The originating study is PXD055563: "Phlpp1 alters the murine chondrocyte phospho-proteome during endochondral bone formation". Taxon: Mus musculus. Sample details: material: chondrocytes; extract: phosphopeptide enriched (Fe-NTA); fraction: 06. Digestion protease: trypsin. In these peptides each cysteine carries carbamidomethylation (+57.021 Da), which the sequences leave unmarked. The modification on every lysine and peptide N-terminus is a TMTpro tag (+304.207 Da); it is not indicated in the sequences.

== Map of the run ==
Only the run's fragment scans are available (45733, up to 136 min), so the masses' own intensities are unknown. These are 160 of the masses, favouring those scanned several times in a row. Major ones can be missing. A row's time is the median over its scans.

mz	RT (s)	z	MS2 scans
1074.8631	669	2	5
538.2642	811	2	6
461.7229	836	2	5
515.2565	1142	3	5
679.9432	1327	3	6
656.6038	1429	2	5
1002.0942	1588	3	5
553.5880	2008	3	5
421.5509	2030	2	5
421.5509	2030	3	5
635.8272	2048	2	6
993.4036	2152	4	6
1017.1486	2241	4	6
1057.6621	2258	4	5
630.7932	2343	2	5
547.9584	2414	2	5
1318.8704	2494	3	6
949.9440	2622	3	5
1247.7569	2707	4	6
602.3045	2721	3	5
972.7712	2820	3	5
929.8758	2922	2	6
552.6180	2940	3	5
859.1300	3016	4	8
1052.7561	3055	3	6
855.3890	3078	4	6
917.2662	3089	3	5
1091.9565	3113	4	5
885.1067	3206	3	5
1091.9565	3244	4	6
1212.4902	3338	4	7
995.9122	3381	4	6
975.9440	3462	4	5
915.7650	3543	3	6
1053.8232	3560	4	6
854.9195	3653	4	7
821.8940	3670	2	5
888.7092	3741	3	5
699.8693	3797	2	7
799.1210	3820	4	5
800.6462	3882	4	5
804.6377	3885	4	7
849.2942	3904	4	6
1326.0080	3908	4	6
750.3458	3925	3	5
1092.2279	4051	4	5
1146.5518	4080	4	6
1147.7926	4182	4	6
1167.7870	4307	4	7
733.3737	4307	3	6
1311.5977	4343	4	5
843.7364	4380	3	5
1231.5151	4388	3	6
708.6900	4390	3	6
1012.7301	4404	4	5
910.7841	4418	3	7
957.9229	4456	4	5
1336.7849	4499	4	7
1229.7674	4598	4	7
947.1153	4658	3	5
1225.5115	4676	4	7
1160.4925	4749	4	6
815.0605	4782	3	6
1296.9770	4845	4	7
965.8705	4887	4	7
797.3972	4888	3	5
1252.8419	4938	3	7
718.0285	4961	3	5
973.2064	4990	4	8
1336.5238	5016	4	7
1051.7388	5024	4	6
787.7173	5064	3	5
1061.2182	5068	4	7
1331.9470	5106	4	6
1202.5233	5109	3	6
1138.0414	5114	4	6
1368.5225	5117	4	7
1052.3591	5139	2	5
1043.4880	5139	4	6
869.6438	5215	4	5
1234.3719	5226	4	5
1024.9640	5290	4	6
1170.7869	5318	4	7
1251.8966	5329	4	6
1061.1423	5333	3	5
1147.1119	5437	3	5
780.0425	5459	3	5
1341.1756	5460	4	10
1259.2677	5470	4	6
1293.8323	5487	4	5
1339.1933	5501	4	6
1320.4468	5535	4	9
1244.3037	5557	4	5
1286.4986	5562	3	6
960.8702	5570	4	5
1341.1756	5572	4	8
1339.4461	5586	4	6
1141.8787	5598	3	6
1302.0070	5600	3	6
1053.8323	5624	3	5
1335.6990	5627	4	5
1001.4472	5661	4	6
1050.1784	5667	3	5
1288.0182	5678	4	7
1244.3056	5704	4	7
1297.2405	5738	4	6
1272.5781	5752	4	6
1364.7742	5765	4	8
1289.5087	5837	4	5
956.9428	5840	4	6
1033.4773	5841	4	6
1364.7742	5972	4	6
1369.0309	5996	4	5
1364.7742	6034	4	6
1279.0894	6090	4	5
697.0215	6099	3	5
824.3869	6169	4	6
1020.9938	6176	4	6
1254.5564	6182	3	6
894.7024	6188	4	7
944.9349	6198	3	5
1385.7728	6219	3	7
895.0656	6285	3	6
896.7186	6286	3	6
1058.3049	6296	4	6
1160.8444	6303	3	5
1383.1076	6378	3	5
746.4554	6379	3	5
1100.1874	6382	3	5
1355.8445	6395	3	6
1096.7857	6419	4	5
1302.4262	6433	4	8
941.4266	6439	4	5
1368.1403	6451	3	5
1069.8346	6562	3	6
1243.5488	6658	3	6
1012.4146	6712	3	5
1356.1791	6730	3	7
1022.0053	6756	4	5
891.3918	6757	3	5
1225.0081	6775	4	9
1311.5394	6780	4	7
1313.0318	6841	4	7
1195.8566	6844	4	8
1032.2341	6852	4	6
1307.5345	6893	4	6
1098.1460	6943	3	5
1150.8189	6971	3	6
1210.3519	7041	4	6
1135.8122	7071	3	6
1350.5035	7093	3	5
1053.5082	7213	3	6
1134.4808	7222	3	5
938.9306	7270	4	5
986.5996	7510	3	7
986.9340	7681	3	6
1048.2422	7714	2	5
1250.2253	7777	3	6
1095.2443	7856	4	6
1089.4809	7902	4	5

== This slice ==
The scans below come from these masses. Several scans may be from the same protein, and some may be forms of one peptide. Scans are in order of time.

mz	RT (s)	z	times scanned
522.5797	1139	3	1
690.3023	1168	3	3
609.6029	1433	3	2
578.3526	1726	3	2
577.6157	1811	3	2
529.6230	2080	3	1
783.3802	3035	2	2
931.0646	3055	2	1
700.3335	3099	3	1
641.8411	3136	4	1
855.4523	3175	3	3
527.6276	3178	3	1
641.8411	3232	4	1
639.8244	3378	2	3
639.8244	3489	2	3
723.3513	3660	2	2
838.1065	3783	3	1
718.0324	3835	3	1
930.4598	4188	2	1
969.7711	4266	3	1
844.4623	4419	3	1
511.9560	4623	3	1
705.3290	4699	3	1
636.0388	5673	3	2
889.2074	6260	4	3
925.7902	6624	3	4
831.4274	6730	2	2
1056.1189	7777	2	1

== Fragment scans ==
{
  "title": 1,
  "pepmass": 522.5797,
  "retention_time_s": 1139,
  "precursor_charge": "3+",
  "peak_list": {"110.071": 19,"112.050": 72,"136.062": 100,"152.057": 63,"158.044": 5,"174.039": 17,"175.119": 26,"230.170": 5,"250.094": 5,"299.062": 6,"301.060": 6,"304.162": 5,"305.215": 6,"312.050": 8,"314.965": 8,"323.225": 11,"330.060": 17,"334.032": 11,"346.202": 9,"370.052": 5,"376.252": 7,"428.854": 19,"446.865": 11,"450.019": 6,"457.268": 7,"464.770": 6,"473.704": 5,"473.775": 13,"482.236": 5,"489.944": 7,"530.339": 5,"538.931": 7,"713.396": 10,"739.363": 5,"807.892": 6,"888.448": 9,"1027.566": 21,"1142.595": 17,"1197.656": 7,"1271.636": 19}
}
Sequences that fit: not identified

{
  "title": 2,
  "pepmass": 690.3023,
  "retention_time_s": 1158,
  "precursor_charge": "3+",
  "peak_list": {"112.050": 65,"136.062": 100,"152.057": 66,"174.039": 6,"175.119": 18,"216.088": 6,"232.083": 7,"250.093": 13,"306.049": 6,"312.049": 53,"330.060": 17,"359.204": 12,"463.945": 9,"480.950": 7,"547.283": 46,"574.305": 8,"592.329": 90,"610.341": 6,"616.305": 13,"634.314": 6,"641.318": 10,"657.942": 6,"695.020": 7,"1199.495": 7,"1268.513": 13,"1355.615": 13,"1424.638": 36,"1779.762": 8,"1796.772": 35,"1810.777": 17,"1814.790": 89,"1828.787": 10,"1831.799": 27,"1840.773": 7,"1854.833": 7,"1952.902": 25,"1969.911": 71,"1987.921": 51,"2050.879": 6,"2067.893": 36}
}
Sequences that fit: {"TQSSSCERDS[+79.9663]PSTSR": "low", "T[+79.9663]QSSSCERDSPSTSR": "very low", "TQS[+79.9663]SSCERDSPSTSR": "very low"}
Too few site-determining ions to place the modification firmly.
Source protein: Peripheral plasma membrane protein CASK (Cask, O70589), if the peptide is right
Peak annotations, assuming the first: y5 = 547.283, b10-H3PO4 = 1424.638, b14-H3PO4 = 1796.772, y1 = 175.119, y6-H3PO4 = 616.305, b9 = 1355.615

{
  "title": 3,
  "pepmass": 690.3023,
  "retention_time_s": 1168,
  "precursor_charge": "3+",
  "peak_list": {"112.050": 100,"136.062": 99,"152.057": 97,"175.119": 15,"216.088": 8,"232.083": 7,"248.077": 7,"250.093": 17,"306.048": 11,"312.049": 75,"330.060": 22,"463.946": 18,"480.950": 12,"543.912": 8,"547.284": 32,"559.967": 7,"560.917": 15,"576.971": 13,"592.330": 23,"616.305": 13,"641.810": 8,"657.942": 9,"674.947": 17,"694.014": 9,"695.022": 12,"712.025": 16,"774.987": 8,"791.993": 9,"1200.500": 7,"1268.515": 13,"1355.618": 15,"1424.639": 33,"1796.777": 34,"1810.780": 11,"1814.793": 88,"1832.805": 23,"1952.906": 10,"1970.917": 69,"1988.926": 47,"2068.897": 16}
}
Sequences that fit: {"TQSSSCERDS[+79.9663]PSTSR": "low"}
Source protein: Peripheral plasma membrane protein CASK (Cask, O70589), if the peptide is right
Peak annotations: b14-H3PO4 = 1796.777, b10-H3PO4 = 1424.639, y5 = 547.284, parent = 2068.897, y1 = 175.119, b9 = 1355.618, y6-H3PO4 = 616.305

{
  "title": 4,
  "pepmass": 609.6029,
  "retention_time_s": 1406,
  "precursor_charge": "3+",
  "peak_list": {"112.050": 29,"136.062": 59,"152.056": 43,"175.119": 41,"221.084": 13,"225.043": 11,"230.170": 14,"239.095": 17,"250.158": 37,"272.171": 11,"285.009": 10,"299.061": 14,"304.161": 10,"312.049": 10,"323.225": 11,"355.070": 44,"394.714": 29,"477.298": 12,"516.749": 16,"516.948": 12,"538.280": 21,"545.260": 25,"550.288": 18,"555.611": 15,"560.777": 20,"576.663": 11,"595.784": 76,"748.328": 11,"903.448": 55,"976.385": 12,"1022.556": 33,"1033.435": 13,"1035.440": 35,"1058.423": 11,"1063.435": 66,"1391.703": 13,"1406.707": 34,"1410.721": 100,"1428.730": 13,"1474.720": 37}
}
Sequences that fit: {"TAM[+15.9949]GS[+79.9663]NQAS[+79.9663]PARR": "medium", "T[+79.9663]AM[+15.9949]GSNQAS[+79.9663]PARR": "very low"}
Too few site-determining ions to place the modification firmly.
Source protein: Protein Niban 1 (Niban1, Q3UW53)
Peak annotations, assuming the first: y1 = 175.119, y4++ = 250.158, b2 = 477.298

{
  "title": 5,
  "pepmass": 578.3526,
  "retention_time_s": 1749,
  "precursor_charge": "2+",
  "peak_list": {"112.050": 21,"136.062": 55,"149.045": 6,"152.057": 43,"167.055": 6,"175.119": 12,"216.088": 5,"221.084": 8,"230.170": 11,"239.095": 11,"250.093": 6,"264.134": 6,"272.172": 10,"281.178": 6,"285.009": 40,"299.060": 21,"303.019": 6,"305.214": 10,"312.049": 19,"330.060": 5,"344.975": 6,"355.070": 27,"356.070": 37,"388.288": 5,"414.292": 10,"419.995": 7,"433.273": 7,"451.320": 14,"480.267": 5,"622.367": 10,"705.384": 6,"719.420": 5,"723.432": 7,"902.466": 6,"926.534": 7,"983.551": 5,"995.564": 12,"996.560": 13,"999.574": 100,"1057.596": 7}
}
Sequences that fit: unidentified

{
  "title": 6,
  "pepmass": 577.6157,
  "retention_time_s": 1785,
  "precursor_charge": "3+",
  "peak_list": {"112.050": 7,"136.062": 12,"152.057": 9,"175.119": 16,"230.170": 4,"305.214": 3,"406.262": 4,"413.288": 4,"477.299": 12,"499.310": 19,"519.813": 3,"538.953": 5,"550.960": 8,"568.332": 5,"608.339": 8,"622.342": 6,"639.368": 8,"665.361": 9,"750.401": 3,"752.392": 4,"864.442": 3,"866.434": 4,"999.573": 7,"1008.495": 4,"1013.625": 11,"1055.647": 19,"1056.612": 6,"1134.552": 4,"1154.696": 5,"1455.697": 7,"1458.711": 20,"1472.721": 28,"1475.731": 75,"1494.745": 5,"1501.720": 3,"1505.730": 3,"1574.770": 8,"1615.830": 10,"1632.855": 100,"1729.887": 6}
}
Sequences that fit: {"TAMGSNQAS[+79.9663]PARR": "high"}
Source protein: Protein Niban 1 (Niban1, Q3UW53)
Peak annotations: y4 = 499.310, y1 = 175.119, b2 = 477.299, b4 = 665.361, y6-H3PO4 = 639.368, b3 = 608.339, y5-H3PO4 = 568.332, b5 = 752.392, b6 = 866.434, b9-H3PO4 = 1134.552, b1 = 406.262, cleaved tag = 305.214

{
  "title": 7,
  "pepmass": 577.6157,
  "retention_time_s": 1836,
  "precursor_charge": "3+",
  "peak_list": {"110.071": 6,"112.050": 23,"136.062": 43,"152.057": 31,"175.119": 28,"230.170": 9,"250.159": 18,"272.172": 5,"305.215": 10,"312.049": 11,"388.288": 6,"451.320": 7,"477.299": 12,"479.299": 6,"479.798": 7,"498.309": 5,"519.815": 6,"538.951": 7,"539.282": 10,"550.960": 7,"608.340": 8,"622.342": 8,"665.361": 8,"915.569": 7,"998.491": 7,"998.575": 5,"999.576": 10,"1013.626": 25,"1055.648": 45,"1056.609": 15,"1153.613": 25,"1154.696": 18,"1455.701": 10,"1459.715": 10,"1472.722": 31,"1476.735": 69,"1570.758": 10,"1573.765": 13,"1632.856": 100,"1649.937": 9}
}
Same precursor as scan 6. Shared peaks include scan 6's b2, b3, b4 and y1.
Sequences that fit: {"TAMGSNQAS[+79.9663]PARR": "medium", "TAMGS[+79.9663]NQASPARR": "very low"}
Too few site-determining ions to place the modification firmly.
Source protein: Protein Niban 1 (Niban1, Q3UW53)
Peak annotations, assuming the first: y1 = 175.119, y4++ = 250.159, b2 = 477.299, cleaved tag = 305.215, b3 = 608.340, b4 = 665.361

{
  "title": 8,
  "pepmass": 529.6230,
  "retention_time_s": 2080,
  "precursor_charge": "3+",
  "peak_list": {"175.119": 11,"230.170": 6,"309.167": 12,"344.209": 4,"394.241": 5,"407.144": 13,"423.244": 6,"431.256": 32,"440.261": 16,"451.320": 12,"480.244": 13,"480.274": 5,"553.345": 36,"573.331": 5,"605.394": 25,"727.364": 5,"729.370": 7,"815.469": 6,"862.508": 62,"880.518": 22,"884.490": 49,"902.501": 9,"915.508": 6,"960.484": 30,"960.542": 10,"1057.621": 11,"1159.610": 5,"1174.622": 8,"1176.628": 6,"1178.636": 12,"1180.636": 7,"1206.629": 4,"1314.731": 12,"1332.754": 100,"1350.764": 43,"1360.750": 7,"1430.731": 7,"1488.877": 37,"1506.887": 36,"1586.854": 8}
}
Sequences that fit: {"ERPQS[+79.9663]PGK": "fairly high"}
Source protein: Proliferation marker protein Ki-67 (Mki67, E9PVX6)
Peak annotations: b5-H3PO4 = 884.490, y3 = 605.394, y1 = 451.320, parent = 1586.854, b4 = 815.469, b2-NH3 = 573.331, b3++ = 344.209

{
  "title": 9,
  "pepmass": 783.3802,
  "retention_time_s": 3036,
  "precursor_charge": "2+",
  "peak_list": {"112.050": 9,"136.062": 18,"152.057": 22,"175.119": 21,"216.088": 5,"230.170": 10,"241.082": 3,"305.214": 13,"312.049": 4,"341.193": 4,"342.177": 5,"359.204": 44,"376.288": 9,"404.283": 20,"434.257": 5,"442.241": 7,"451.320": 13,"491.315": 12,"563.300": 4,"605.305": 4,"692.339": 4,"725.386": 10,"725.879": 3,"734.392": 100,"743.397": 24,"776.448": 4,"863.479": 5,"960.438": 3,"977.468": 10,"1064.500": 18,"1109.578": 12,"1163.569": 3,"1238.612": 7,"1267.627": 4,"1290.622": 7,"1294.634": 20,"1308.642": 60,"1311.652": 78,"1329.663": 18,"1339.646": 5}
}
Sequences that fit: {"VSPSTSYT[+79.9663]PSR": "high"}
Source protein: Mini-chromosome maintenance complex-binding protein (Mcmbp, Q8R3C0)
Peak annotations: parent-H3PO4++ = 734.392, y3 = 359.204, y1 = 175.119, b1 = 404.283, y10-H3PO4 = 1064.500, cleaved tag = 305.214, b2 = 491.315, b8-H3PO4 = 1109.578, y9-H3PO4 = 977.468, a1 = 376.288, y4-H3PO4 = 442.241, y3-NH3 = 342.177, b6 = 863.479, y3-H2O = 341.193, b5 = 776.448, y6-H3PO4 = 692.339, y5-H3PO4 = 605.305

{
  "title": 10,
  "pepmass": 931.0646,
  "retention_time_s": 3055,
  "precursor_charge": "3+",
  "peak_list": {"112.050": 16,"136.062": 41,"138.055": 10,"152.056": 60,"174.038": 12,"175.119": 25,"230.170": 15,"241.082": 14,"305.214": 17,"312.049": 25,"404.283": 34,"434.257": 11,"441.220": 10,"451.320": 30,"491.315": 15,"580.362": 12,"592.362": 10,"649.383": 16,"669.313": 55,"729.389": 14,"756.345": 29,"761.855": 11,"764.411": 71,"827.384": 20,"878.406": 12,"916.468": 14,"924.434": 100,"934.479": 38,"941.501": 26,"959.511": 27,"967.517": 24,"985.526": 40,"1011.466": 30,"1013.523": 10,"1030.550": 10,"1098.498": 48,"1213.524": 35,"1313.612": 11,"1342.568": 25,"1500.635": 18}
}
Sequences that fit: {"VSTGDTS[+79.9663]PCGTEDSSPASPMHER with an M+2 precursor": "fairly high", "VSTGDT[+79.9663]SPCGTEDSSPASPMHER with an M+2 precursor": "very low"}
Too few site-determining ions to place the modification firmly.
Source protein: RIKEN cDNA 5031439G07 gene (5031439G07Rik, B1APX2)
Peak annotations, assuming the first: y8 = 924.434, b5 = 764.411, y5 = 669.313, y10 = 1098.498, b7-H3PO4 = 934.479, y11 = 1213.524, b1 = 404.283, y9 = 1011.466, y6 = 756.345, y12 = 1342.568, y1 = 175.119, y7 = 827.384, y14 = 1500.635, cleaved tag = 305.214, b4 = 649.383, b2 = 491.315, y3 = 441.220, b3 = 592.362

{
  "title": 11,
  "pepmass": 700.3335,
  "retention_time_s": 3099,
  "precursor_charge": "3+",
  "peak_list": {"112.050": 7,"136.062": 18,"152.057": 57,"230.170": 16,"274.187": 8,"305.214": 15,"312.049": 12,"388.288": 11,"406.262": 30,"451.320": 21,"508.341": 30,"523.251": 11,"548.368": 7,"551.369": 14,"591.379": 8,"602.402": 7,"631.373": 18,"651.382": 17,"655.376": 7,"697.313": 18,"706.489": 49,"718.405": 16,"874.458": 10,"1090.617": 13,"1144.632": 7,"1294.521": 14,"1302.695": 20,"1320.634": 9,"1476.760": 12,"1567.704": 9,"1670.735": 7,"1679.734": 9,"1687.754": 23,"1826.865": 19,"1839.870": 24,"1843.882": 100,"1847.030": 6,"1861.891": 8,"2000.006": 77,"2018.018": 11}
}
Sequences that fit: {"TPQSSS[+79.9663]PMDQM[+15.9949]GK with an M+1 precursor": "medium", "TPQSS[+79.9663]SPMDQM[+15.9949]GK with an M+1 precursor": "very low"}
Too few site-determining ions to place the modification firmly.
Source protein: AT-rich interactive domain-containing protein 1A (Arid1a, A2BH40)
Peak annotations, assuming the first: y2 = 508.341, b1 = 406.262, y1 = 451.320, b3 = 631.373, b4 = 718.405, cleaved tag = 305.214, b6-H3PO4 = 874.458, y3-CH4SO = 591.379, y3 = 655.376

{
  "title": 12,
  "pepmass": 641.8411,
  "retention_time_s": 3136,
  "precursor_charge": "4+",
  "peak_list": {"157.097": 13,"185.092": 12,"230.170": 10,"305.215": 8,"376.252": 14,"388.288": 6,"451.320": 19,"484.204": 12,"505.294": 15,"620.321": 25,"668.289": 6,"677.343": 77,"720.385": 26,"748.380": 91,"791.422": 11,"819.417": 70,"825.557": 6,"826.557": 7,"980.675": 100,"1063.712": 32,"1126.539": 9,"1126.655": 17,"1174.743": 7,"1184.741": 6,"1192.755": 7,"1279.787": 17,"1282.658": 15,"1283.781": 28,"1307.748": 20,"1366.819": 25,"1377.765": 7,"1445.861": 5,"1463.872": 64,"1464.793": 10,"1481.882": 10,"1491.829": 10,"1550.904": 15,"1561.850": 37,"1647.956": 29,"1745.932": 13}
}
Sequences that fit: {"AEDGAAPSPSSET[+79.9663]PKK": "fairly high", "AEDGAAPSPSS[+79.9663]ETPKK": "very low"}
Too few site-determining ions to place the modification firmly.
Source protein: Myristoylated alanine-rich C-kinase substrate (Marcks, P26645)
Peak annotations, assuming the first: y3 = 980.675, b5 = 748.380, b4 = 677.343, b6 = 819.417, y8-H3PO4 = 1463.872, y8 = 1561.850, y4-H3PO4 = 1063.712, y10-H3PO4 = 1647.956, a5 = 720.385, b3 = 620.321, y7-H3PO4 = 1366.819, y1 = 451.320, y6-H3PO4 = 1279.787, y9-H3PO4 = 1550.904, b2 = 505.294, b1 = 376.252, y10 = 1745.932, internal PS-CO = 157.097, internal PS = 185.092, a6 = 791.422, y7 = 1464.793, cleaved tag = 305.215, y5-H3PO4 = 1192.755, y6 = 1377.765

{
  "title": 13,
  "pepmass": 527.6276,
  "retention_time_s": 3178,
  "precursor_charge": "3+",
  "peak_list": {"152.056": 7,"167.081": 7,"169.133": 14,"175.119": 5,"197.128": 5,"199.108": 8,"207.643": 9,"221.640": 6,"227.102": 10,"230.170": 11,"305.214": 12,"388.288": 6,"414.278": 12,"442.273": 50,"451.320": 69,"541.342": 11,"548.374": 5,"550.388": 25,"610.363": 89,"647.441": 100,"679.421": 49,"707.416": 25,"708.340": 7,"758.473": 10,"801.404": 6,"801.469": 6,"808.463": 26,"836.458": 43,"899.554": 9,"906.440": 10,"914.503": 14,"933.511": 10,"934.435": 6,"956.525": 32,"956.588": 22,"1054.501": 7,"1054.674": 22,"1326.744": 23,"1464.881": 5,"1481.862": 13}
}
Sequences that fit: {"HVS[+79.9663]PEPVK": "high"}
Source protein: Proliferation marker protein Ki-67 (Mki67, E9PVX6)
Peak annotations: y3 = 647.441, b3-H3PO4 = 610.363, y1 = 451.320, b1 = 442.273, b5-H3PO4 = 836.458, b4-H3PO4 = 707.416, y2 = 550.388, internal PV-CO = 169.133, a1 = 414.278, cleaved tag = 305.214, b2 = 541.342, y4-H2O = 758.473, b6-H3PO4 = 933.511, a5 = 906.440, internal PE = 227.102, internal PE-CO = 199.108, b3 = 708.340, b1++ = 221.640, b5 = 934.435, internal PV = 197.128

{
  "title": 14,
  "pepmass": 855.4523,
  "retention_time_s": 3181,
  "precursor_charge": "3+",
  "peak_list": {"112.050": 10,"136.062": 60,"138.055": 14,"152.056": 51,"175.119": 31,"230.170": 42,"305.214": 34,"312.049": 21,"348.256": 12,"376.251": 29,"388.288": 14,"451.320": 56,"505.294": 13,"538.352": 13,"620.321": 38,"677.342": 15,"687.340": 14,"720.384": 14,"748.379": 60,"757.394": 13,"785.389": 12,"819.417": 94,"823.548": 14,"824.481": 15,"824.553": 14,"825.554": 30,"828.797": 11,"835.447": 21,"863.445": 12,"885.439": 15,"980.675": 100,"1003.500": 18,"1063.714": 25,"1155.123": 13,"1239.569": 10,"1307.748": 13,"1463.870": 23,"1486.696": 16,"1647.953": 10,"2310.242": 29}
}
The same neutral mass as scan 12, at another charge. Shared peaks include that scan's b1, b2, b3, b4, b5, b6, y1 and y3.
Sequences that fit: {"AEDGAAPSPSSET[+79.9663]PKK": "fairly high"}
Source protein: Myristoylated alanine-rich C-kinase substrate (Marcks, P26645)
Peak annotations: y3 = 980.675, b6 = 819.417, b5 = 748.379, y1 = 451.320, b3 = 620.321, cleaved tag = 305.214, b1 = 376.251, y4-H3PO4 = 1063.714, y8-H3PO4 = 1463.870, b8 = 1003.500, b13-H3PO4 = 1486.696, b4 = 677.342, y10-H3PO4++ = 824.481, a5 = 720.384, b2 = 505.294, a1 = 348.256, y10-H3PO4 = 1647.953

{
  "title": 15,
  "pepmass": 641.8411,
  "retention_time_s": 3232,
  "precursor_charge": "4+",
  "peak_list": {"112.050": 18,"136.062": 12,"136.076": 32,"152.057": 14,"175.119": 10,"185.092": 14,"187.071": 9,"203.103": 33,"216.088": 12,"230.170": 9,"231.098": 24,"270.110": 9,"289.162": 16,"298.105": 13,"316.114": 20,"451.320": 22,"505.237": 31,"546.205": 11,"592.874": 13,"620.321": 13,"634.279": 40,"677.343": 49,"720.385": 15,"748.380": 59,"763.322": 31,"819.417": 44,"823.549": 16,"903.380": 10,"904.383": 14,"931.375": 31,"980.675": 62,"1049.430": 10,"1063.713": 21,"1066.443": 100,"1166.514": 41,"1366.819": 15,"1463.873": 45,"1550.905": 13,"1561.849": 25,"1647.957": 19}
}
Same precursor as scan 12, but 2 min later. Shared peaks include that scan's b3, b4, b5, b6, y1, y3 and y8.
Sequences that fit: {"AEDGAAPSPSSET[+79.9663]PKK": "fairly high", "AEDGAAPSPSS[+79.9663]ETPKK": "very low"}
Too few site-determining ions to place the modification firmly.
Source protein: Myristoylated alanine-rich C-kinase substrate (Marcks, P26645)
Peak annotations, assuming the first: y3 = 980.675, b5 = 748.380, b4 = 677.343, y8-H3PO4 = 1463.873, b6 = 819.417, y8 = 1561.849, y1 = 451.320, y4-H3PO4 = 1063.713, y10-H3PO4 = 1647.957, a5 = 720.385, y7-H3PO4 = 1366.819, b3 = 620.321, y9-H3PO4 = 1550.905

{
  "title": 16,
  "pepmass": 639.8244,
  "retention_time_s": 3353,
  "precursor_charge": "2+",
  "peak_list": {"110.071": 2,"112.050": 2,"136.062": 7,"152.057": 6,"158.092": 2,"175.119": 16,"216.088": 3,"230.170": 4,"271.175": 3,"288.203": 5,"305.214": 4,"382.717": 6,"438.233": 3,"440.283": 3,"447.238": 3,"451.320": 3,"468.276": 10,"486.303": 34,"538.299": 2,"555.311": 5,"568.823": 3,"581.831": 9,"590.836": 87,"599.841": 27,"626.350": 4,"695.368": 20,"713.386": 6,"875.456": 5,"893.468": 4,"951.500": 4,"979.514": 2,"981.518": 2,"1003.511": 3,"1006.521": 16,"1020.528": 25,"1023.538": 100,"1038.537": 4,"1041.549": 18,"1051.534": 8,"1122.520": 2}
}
Sequences that fit: {"YSAS[+79.9663]PTLR": "high"}
Source protein: Proliferation marker protein Ki-67 (Mki67, E9PVX6)
Peak annotations: parent-H3PO4++ = 590.836, y4 = 486.303, b4-H3PO4 = 695.368, y1 = 175.119, b1 = 468.276, y2 = 288.203, b2 = 555.311, cleaved tag = 305.214, b6-H3PO4 = 893.468, b3 = 626.350, y2-NH3 = 271.175, a1 = 440.283, y1-NH3 = 158.092

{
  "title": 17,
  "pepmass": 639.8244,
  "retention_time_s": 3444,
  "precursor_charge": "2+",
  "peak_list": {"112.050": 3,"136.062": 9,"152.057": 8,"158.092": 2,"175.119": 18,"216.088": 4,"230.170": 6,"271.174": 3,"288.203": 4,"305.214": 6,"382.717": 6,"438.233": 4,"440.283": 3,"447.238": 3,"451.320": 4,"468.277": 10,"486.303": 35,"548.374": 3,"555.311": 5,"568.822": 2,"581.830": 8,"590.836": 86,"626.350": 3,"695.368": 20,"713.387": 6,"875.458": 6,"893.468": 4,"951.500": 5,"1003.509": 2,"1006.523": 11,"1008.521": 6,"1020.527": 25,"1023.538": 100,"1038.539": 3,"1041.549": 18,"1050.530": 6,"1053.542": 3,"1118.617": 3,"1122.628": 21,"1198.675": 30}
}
The same precursor as scan 16, but 2 min later. The peaks in common include that scan's b1, b2, b3, y1, y2 and y4.
Sequences that fit: {"YSAS[+79.9663]PTLR": "high"}
Source protein: Proliferation marker protein Ki-67 (Mki67, E9PVX6)
Peak annotations: parent-H3PO4++ = 590.836, y4 = 486.303, b4-H3PO4 = 695.368, y1 = 175.119, b1 = 468.277, y7-H3PO4 = 713.387, cleaved tag = 305.214, b2 = 555.311, y2 = 288.203, b6-H3PO4 = 893.468, a1 = 440.283, b3 = 626.350, y2-NH3 = 271.174, y1-NH3 = 158.092

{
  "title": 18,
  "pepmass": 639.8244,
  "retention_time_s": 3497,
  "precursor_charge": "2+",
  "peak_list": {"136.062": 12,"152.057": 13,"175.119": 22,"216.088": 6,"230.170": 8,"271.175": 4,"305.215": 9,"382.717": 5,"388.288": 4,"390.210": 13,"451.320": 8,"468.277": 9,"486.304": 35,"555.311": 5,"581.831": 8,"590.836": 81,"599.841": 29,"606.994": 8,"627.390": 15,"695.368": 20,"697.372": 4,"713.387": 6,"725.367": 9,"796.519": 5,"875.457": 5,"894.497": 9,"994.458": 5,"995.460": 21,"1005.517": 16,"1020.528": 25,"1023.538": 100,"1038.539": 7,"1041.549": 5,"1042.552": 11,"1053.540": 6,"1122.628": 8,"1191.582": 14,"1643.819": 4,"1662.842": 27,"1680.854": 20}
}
Same precursor as scan 16, but 2 min later. Shared peaks include scan 16's b1, b2, y1 and y4.
Sequences that fit: {"YSAS[+79.9663]PTLR": "high"}
Source protein: Proliferation marker protein Ki-67 (Mki67, E9PVX6)
Peak annotations: parent-H3PO4++ = 590.836, y4 = 486.304, y1 = 175.119, b4-H3PO4 = 695.368, cleaved tag = 305.215, b1 = 468.277, y7-H3PO4 = 713.387, b2 = 555.311, y2-NH3 = 271.175

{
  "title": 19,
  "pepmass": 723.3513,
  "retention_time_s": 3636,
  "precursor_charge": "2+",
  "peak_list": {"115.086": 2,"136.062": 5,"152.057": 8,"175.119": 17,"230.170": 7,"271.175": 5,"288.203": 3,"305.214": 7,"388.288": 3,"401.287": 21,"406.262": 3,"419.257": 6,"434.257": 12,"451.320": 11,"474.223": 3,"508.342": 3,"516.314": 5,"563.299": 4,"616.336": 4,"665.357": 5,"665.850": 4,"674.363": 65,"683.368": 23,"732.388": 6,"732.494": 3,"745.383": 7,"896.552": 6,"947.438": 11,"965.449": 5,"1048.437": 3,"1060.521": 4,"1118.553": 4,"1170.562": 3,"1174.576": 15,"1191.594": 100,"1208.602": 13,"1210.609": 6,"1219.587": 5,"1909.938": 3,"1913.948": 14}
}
Sequences that fit: {"NQS[+79.9663]SEDILR": "high"}
Source protein: Apoptosis-stimulating of p53 protein 2 (Tp53bp2, Q8CG79)
Peak annotations: parent-H3PO4++ = 674.363, y3 = 401.287, y1 = 175.119, b6-H3PO4 = 947.438, cleaved tag = 305.214, b1 = 419.257, y6 = 732.388, y4 = 516.314, y2-NH3 = 271.175, b3-H3PO4 = 616.336, b7-H3PO4 = 1060.521, y2 = 288.203

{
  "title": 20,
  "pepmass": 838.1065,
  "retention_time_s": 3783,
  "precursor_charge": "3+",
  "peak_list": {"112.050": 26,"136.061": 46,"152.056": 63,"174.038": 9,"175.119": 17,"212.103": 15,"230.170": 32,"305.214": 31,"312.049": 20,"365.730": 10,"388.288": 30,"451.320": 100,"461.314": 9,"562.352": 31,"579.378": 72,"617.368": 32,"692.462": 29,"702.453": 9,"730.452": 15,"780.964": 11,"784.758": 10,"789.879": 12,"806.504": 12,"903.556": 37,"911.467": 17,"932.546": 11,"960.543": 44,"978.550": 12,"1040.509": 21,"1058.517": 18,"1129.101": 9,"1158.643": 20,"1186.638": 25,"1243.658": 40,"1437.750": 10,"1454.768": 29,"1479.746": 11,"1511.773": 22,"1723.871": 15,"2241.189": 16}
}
Sequences that fit: {"RSS[+79.9663]ITEPEGPNGPNIQK": "low", "RS[+79.9663]SITEPEGPNGPNIQK": "low"}
Too few site-determining ions to place the modification firmly.
Source protein: Apoptosis-stimulating of p53 protein 2 (Tp53bp2, Q8CG79)
Peak annotations, assuming the first: y1 = 451.320, y2 = 579.378, b6-H3PO4 = 960.543, b9-H3PO4 = 1243.658, y5 = 903.556, b3-H3PO4 = 617.368, y2-NH3 = 562.352, cleaved tag = 305.214, y3 = 692.462, b8-H3PO4 = 1186.638, b12-H3PO4 = 1511.773, b6-H2O = 1040.509, b6 = 1058.517, b5-H2O = 911.467, internal PN = 212.103, b4-H3PO4 = 730.452, y4 = 806.504, b4-H3PO4++ = 365.730, b1 = 461.314

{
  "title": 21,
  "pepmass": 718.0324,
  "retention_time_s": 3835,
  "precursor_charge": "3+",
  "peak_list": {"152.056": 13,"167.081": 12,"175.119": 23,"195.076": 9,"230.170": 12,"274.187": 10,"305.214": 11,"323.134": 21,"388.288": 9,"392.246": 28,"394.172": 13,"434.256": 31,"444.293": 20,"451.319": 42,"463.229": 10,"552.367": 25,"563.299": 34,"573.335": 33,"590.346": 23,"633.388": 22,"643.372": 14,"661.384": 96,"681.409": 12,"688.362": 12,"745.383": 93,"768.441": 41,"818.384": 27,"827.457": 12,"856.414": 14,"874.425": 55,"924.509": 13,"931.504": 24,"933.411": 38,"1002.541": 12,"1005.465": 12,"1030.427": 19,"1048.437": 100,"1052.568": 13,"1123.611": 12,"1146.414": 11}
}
Sequences that fit: {"SPTAPS[+79.9663]PQAYSETK": "high"}
Source protein: Cingulin-like protein 1 (Cgnl1, Q6AW69)
Peak annotations: b4 = 661.384, y1 = 451.319, y4 = 768.441, b1 = 392.246, y2 = 552.367, y5 = 931.504, b3 = 590.346, a4 = 633.388, b4-H2O = 643.372, b8-H3PO4 = 1052.568, b7-H3PO4 = 924.509, b6-H3PO4 = 827.457, b9-H3PO4 = 1123.611, y3 = 681.409, y6 = 1002.541, cleaved tag = 305.214

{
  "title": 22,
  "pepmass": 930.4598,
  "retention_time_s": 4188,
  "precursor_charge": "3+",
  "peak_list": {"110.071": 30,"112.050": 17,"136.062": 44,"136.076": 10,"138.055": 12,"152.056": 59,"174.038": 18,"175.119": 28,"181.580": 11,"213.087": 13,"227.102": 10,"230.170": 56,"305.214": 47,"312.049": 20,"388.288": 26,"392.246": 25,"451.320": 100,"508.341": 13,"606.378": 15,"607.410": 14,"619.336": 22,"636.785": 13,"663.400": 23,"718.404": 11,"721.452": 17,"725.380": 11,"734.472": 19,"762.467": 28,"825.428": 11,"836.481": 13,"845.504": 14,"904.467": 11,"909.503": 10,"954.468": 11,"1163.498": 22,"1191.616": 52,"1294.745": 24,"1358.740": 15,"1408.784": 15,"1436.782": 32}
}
Sequences that fit: {"STIGVM[+15.9949]VTAS[+79.9663]HNPEEDNGVK": "low", "STIGVM[+15.9949]VT[+79.9663]ASHNPEEDNGVK": "low"}
Too few site-determining ions to place the modification firmly.
Source protein: Phosphoacetylglucosamine mutase (Pgm3, Q9CYR6)
Peak annotations, assuming the first: y1 = 451.320, y8 = 1191.616, cleaved tag = 305.214, H immonium = 110.071, b5 = 762.467, b1 = 392.246, b4 = 663.400, a5 = 734.472, y4 = 721.452, b3 = 606.378, y3 = 607.410, b6-CH4SO = 845.504, y5 = 836.481, b6 = 909.503

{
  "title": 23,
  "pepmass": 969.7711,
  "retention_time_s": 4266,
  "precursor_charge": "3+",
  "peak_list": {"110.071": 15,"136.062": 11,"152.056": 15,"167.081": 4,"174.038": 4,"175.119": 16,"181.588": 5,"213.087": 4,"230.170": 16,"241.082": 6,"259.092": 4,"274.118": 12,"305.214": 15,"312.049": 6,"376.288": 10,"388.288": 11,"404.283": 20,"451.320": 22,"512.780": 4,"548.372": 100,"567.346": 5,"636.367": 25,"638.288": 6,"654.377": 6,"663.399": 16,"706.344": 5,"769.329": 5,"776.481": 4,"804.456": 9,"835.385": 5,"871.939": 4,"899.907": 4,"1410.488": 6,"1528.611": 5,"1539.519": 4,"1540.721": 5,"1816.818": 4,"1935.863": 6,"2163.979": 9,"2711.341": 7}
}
Sequences that fit: {"VYS[+79.9663]PAHT[+79.9663]EEEEEEHLDPK": "fairly high"}
Source protein: AT-rich interactive domain-containing protein 1A (Arid1a, A2BH40)
Peak annotations: y2 = 548.372, b3-H3PO4 = 636.367, y1 = 451.320, b1 = 404.283, y3 = 663.399, H immonium = 110.071, cleaved tag = 305.214, a1 = 376.288, b5-H3PO4 = 804.456, internal EE-H2O = 241.082, b2 = 567.346, a3 = 706.344, y4 = 776.481, internal DP = 213.087, internal EE = 259.092

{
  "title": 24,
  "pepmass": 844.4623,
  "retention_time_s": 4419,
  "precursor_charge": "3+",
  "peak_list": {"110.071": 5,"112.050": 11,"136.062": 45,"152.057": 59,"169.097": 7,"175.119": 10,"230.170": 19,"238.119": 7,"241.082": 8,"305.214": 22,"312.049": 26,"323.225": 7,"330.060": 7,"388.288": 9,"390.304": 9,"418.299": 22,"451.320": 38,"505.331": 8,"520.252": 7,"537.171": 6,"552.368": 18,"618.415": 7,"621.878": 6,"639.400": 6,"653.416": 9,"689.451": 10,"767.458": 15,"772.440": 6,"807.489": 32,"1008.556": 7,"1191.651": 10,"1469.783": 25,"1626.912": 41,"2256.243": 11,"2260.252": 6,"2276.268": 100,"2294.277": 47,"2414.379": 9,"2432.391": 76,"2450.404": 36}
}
Sequences that fit: {"ISLASSQAEPVRT[+79.9663]PASTK": "high"}
Source protein: Proliferation marker protein Ki-67 (Mki67, E9PVX6)
Peak annotations: b13-H3PO4 = 1626.912, y1 = 451.320, y5 = 807.489, b1 = 418.299, cleaved tag = 305.214, y2 = 552.368, b4 = 689.451, b9 = 1191.651, a1 = 390.304, b2 = 505.331, b3 = 618.415, y17-H3PO4++ = 1008.556, y9-H3PO4++ = 621.878, b12++ = 772.440, y3 = 639.400

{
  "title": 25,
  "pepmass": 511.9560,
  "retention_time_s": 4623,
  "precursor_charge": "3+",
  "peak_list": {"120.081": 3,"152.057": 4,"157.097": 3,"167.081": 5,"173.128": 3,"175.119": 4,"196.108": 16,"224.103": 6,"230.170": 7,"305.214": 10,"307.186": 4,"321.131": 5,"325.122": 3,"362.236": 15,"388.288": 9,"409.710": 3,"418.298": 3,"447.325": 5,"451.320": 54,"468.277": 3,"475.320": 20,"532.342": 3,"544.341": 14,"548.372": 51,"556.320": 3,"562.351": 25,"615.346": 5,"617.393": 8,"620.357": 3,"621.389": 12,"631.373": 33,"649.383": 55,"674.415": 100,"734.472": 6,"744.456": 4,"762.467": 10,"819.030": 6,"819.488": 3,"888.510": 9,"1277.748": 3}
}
Sequences that fit: {"GLSSLGS[+79.9663]PK": "high"}
Source protein: Surfeit locus protein 6 (Surf6, P70279)
Peak annotations: y4-H3PO4 = 674.415, b4 = 649.383, y1 = 451.320, y2 = 548.372, b4-H2O = 631.373, b3 = 562.351, b2 = 475.320, b1 = 362.236, b3-H2O = 544.341, a4 = 621.389, cleaved tag = 305.214, b5 = 762.467, b7-H3PO4 = 888.510, y3-H3PO4 = 617.393, a5 = 734.472, a2 = 447.325, b5-H2O = 744.456, b6 = 819.488

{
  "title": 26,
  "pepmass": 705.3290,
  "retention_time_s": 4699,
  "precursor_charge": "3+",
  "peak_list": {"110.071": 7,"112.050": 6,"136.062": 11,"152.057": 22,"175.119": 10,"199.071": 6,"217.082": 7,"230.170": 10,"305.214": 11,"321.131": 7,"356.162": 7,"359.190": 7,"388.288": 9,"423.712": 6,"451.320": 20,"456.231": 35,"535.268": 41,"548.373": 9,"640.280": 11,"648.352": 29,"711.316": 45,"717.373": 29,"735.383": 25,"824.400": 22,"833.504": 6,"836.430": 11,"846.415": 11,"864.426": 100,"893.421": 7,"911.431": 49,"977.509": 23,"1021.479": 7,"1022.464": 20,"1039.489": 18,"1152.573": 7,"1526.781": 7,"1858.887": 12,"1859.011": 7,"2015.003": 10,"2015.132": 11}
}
Sequences that fit: {"DDISEIQSLAS[+79.9663]DHSGR": "high"}
Source protein: Tight junction protein 1 (Tjp1, P39447)
Peak annotations: b5 = 864.426, y9-H3PO4 = 911.431, y7-H3PO4 = 711.316, b2 = 535.268, y4 = 456.231, b4-H2O = 717.373, b3 = 648.352, b4 = 735.383, b6 = 977.509, y8-H3PO4 = 824.400, y10-H3PO4 = 1039.489, cleaved tag = 305.214, a5 = 836.430, y6-H3PO4 = 640.280, b5-H2O = 846.415, y1 = 175.119, y7-H3PO4++ = 356.162, y11-H3PO4 = 1152.573, H immonium = 110.071, internal SE = 217.082, internal SE-H2O = 199.071

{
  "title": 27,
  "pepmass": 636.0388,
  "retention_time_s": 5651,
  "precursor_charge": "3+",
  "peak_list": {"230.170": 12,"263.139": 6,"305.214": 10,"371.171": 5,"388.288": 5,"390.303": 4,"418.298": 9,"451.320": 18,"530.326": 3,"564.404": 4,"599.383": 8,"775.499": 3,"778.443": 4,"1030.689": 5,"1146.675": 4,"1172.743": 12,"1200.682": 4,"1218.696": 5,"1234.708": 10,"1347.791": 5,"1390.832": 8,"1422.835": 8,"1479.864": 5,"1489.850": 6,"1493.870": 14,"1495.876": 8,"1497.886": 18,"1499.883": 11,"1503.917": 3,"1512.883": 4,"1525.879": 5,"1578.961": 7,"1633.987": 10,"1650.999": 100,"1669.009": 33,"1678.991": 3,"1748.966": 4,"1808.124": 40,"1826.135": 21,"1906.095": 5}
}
Sequences that fit: {"LSGFS[+79.9663]FKK": "very low", "LS[+79.9663]GFSFKK": "very low"}
Too few site-determining ions to place the modification firmly.
Source protein: Myristoylated alanine-rich C-kinase substrate (Marcks, P26645), if the peptide is right
Peak annotations, assuming the first: y1 = 451.320, cleaved tag = 305.214, b1 = 418.298, y7-H3PO4 = 1390.832, y3 = 1030.689, parent = 1906.095, b5-H3PO4 = 778.443, a1 = 390.303

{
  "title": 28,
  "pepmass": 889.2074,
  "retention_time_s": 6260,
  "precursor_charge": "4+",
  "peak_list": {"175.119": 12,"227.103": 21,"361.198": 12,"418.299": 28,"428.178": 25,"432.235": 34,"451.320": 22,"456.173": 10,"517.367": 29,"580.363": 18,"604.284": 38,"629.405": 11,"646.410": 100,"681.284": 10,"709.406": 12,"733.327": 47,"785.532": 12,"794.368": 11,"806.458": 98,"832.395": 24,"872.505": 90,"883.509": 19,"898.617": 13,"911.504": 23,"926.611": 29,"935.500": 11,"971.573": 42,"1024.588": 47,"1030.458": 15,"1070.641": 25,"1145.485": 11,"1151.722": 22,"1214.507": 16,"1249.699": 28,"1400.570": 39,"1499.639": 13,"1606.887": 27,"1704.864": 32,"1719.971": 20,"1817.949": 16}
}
Sequences that fit: {"RVS[+79.9663]AILPGAPDNELPSNEVFQEPEEK": "fairly high"}
Source protein: Protein Niban 1 (Niban1, Q3UW53)
Peak annotations: y4 = 806.458, b6 = 1024.588, b13 = 1704.864, b6-H3PO4 = 926.611, b9 = 1249.699, b13-H3PO4 = 1606.887, internal PSNE = 428.178, b5 = 911.504, b9-H3PO4 = 1151.722, y1 = 451.320, b14-H3PO4 = 1719.971, a5 = 883.509, y2 = 580.363, b14 = 1817.949, y3 = 709.406, b3-H3PO4 = 629.405, y5 = 935.500, internal PDNE = 456.173

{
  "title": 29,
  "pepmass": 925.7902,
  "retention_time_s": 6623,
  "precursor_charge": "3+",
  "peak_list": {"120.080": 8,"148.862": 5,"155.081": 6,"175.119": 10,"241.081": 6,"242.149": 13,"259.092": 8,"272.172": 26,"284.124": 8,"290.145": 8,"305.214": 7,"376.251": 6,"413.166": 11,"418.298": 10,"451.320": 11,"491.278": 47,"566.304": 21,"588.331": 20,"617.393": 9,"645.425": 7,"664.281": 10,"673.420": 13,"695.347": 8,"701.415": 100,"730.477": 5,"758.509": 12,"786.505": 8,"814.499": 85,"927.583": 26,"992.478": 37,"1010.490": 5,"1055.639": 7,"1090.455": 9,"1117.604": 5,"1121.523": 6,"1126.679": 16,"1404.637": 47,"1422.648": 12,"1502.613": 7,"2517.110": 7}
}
Sequences that fit: {"ADPLILQAFPGEEPAEEPQS[+79.9663]PR": "high"}
Source protein: Rho GTPase-activating protein 11A (Arhgap11a, Q80Y19)
Peak annotations: b4 = 701.415, b5 = 814.499, y13-H3PO4 = 1404.637, b2 = 491.278, y9-H3PO4 = 992.478, y2 = 272.172, b6 = 927.583, y5-H3PO4 = 566.304, b3 = 588.331, b8 = 1126.679, internal LQ = 242.149, a4 = 673.420, internal PGEE = 413.166, y5 = 664.281, y1 = 175.119, y9 = 1090.455, F immonium = 120.080, y6-H3PO4 = 695.347, a5 = 786.505, internal PGE = 284.124, internal EE = 259.092, b7 = 1055.639, y13 = 1502.613, cleaved tag = 305.214, internal PG = 155.081, b1 = 376.251, y10-H3PO4 = 1121.523, internal EE-H2O = 241.081

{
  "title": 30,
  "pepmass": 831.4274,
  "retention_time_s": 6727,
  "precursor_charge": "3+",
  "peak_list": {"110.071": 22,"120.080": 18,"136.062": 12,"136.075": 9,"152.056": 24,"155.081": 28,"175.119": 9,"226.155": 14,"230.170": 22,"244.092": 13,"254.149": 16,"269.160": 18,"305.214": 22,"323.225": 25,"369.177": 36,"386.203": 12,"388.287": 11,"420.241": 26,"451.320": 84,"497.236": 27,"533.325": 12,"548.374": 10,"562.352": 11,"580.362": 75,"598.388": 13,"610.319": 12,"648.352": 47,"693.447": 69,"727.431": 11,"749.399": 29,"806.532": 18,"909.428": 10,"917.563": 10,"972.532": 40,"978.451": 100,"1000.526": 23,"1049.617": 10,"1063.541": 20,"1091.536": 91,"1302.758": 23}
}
Sequences that fit: {"DIDTCS[+79.9663]IPGVDQLIEK with an M+1 precursor": "high"}
Source protein: Cingulin-like protein 1 (Cgnl1, Q6AW69)
Peak annotations: b6-H3PO4 = 978.451, b7-H3PO4 = 1091.536, y1 = 451.320, y2 = 580.362, y3 = 693.447, b3 = 648.352, internal PGVD = 369.177, b4 = 749.399, internal PG = 155.081, internal PGVDQ = 497.236, b1 = 420.241, y9 = 1302.758, cleaved tag = 305.214, y4 = 806.532, internal PGV = 254.149, internal DQ = 244.092, internal PGVDQL = 610.319, b2 = 533.325, y2-H2O = 562.352, y6 = 1049.617, y5-NH3 = 917.563, b5 = 909.428

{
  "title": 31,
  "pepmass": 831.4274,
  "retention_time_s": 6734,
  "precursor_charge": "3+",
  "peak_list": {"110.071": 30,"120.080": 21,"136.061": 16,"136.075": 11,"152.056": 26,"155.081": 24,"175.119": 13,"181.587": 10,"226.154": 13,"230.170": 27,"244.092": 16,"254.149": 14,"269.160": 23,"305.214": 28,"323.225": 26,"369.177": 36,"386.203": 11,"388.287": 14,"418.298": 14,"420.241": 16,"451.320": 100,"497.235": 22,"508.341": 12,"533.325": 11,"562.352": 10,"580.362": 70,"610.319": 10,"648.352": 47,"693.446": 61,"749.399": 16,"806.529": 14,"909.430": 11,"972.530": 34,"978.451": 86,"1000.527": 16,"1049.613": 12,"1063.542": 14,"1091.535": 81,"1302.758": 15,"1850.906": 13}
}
Sequences that fit: {"DIDTCS[+79.9663]IPGVDQLIEK with an M+1 precursor": "high"}
Source protein: Cingulin-like protein 1 (Cgnl1, Q6AW69)
Peak annotations: y1 = 451.320, b6-H3PO4 = 978.451, b7-H3PO4 = 1091.535, y2 = 580.362, y3 = 693.446, b3 = 648.352, internal PGVD = 369.177, cleaved tag = 305.214, internal PG = 155.081, internal PGVDQ = 497.235, b4 = 749.399, internal DQ = 244.092, b1 = 420.241, y9 = 1302.758, y4 = 806.529, internal PGV = 254.149, y6 = 1049.613, b5 = 909.430, b2 = 533.325, y2-H2O = 562.352, internal PGVDQL = 610.319

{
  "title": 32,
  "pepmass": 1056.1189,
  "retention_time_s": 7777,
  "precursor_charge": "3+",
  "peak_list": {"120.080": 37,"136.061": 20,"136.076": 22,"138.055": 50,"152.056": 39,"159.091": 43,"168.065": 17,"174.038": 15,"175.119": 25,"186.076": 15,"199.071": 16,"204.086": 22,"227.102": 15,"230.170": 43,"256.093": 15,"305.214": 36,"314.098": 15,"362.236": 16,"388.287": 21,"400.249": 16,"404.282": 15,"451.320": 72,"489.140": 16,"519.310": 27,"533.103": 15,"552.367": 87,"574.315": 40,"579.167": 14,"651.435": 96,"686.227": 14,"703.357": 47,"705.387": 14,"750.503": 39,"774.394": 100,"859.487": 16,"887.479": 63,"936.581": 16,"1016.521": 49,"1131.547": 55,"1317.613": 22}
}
Sequences that fit: unidentified

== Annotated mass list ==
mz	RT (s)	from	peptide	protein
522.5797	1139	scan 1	unknown	-
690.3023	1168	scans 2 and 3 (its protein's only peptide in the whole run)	TQSSSCERDS[+79.9663]PSTSR (uncertain)	Cask, if the peptide is right (rests on one peptide)
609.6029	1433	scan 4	TAM[+15.9949]GS[+79.9663]NQAS[+79.9663]PARR (site uncertain)	Niban1
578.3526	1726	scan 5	unknown	-
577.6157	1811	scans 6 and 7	TAMGSNQAS[+79.9663]PARR	Niban1
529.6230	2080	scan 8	ERPQS[+79.9663]PGK	Mki67
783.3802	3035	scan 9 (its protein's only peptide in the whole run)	VSPSTSYT[+79.9663]PSR	Mcmbp (rests on one peptide)
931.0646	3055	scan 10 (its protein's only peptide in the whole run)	VSTGDTS[+79.9663]PCGTEDSSPASPMHER with an M+2 precursor (site uncertain)	RIKEN cDNA 5031439G07 gene (B1APX2) (rests on one peptide)
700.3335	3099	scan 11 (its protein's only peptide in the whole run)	TPQSSS[+79.9663]PMDQM[+15.9949]GK with an M+1 precursor (site uncertain)	Arid1a (rests on one peptide)
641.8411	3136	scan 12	AEDGAAPSPSSET[+79.9663]PKK (site uncertain)	Marcks
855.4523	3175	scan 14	AEDGAAPSPSSET[+79.9663]PKK	Marcks
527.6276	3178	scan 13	HVS[+79.9663]PEPVK	Mki67
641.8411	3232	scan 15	AEDGAAPSPSSET[+79.9663]PKK (site uncertain)	Marcks
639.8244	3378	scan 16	YSAS[+79.9663]PTLR	Mki67
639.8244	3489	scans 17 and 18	YSAS[+79.9663]PTLR	Mki67
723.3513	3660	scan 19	NQS[+79.9663]SEDILR	Tp53bp2
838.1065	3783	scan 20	RSS[+79.9663]ITEPEGPNGPNIQK (site uncertain)	Tp53bp2
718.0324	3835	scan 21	SPTAPS[+79.9663]PQAYSETK	Cgnl1
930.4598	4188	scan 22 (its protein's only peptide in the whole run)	STIGVM[+15.9949]VTAS[+79.9663]HNPEEDNGVK (site uncertain)	Pgm3 (rests on one peptide)
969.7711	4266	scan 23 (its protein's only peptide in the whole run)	VYS[+79.9663]PAHT[+79.9663]EEEEEEHLDPK	Arid1a (rests on one peptide)
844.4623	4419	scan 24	ISLASSQAEPVRT[+79.9663]PASTK	Mki67
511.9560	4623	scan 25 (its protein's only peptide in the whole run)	GLSSLGS[+79.9663]PK	Surf6 (rests on one peptide)
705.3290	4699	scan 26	DDISEIQSLAS[+79.9663]DHSGR	Tjp1
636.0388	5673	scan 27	LSGFS[+79.9663]FKK (only a guess)	Marcks, if the peptide is right
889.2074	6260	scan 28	RVS[+79.9663]AILPGAPDNELPSNEVFQEPEEK	Niban1
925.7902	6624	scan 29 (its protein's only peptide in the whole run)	ADPLILQAFPGEEPAEEPQS[+79.9663]PR	Arhgap11a (rests on one peptide)
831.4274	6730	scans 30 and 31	DIDTCS[+79.9663]IPGVDQLIEK with an M+1 precursor	Cgnl1
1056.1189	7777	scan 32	unknown	-

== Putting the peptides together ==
- Scans 4, 6, 7 and 28: 2 peptides of Protein Niban 1 (Niban1, Q3UW53). These scans cover residues 587-624 of its 926 residues.
- Scans 8, 13, 16, 17, 18 and 24: 4 peptides of Proliferation marker protein Ki-67 (Mki67, E9PVX6). These scans cover residues 513-520, 764-771, 1940-1957 and 2978-2985 of its 3177 residues.
- Scans 11 and 23: 2 peptides of AT-rich interactive domain-containing protein 1A (Arid1a, A2BH40). These scans cover residues 379-391 and 1754-1771 of its 2283 residues.
- Scans 19 and 20: 2 peptides of Apoptosis-stimulating of p53 protein 2 (Tp53bp2, Q8CG79). These scans cover residues 477-485 and 734-750 of its 1128 residues.
- Scans 21, 30 and 31: 2 peptides of Cingulin-like protein 1 (Cgnl1, Q6AW69). These scans cover residues 257-270 and 345-360 of its 1297 residues.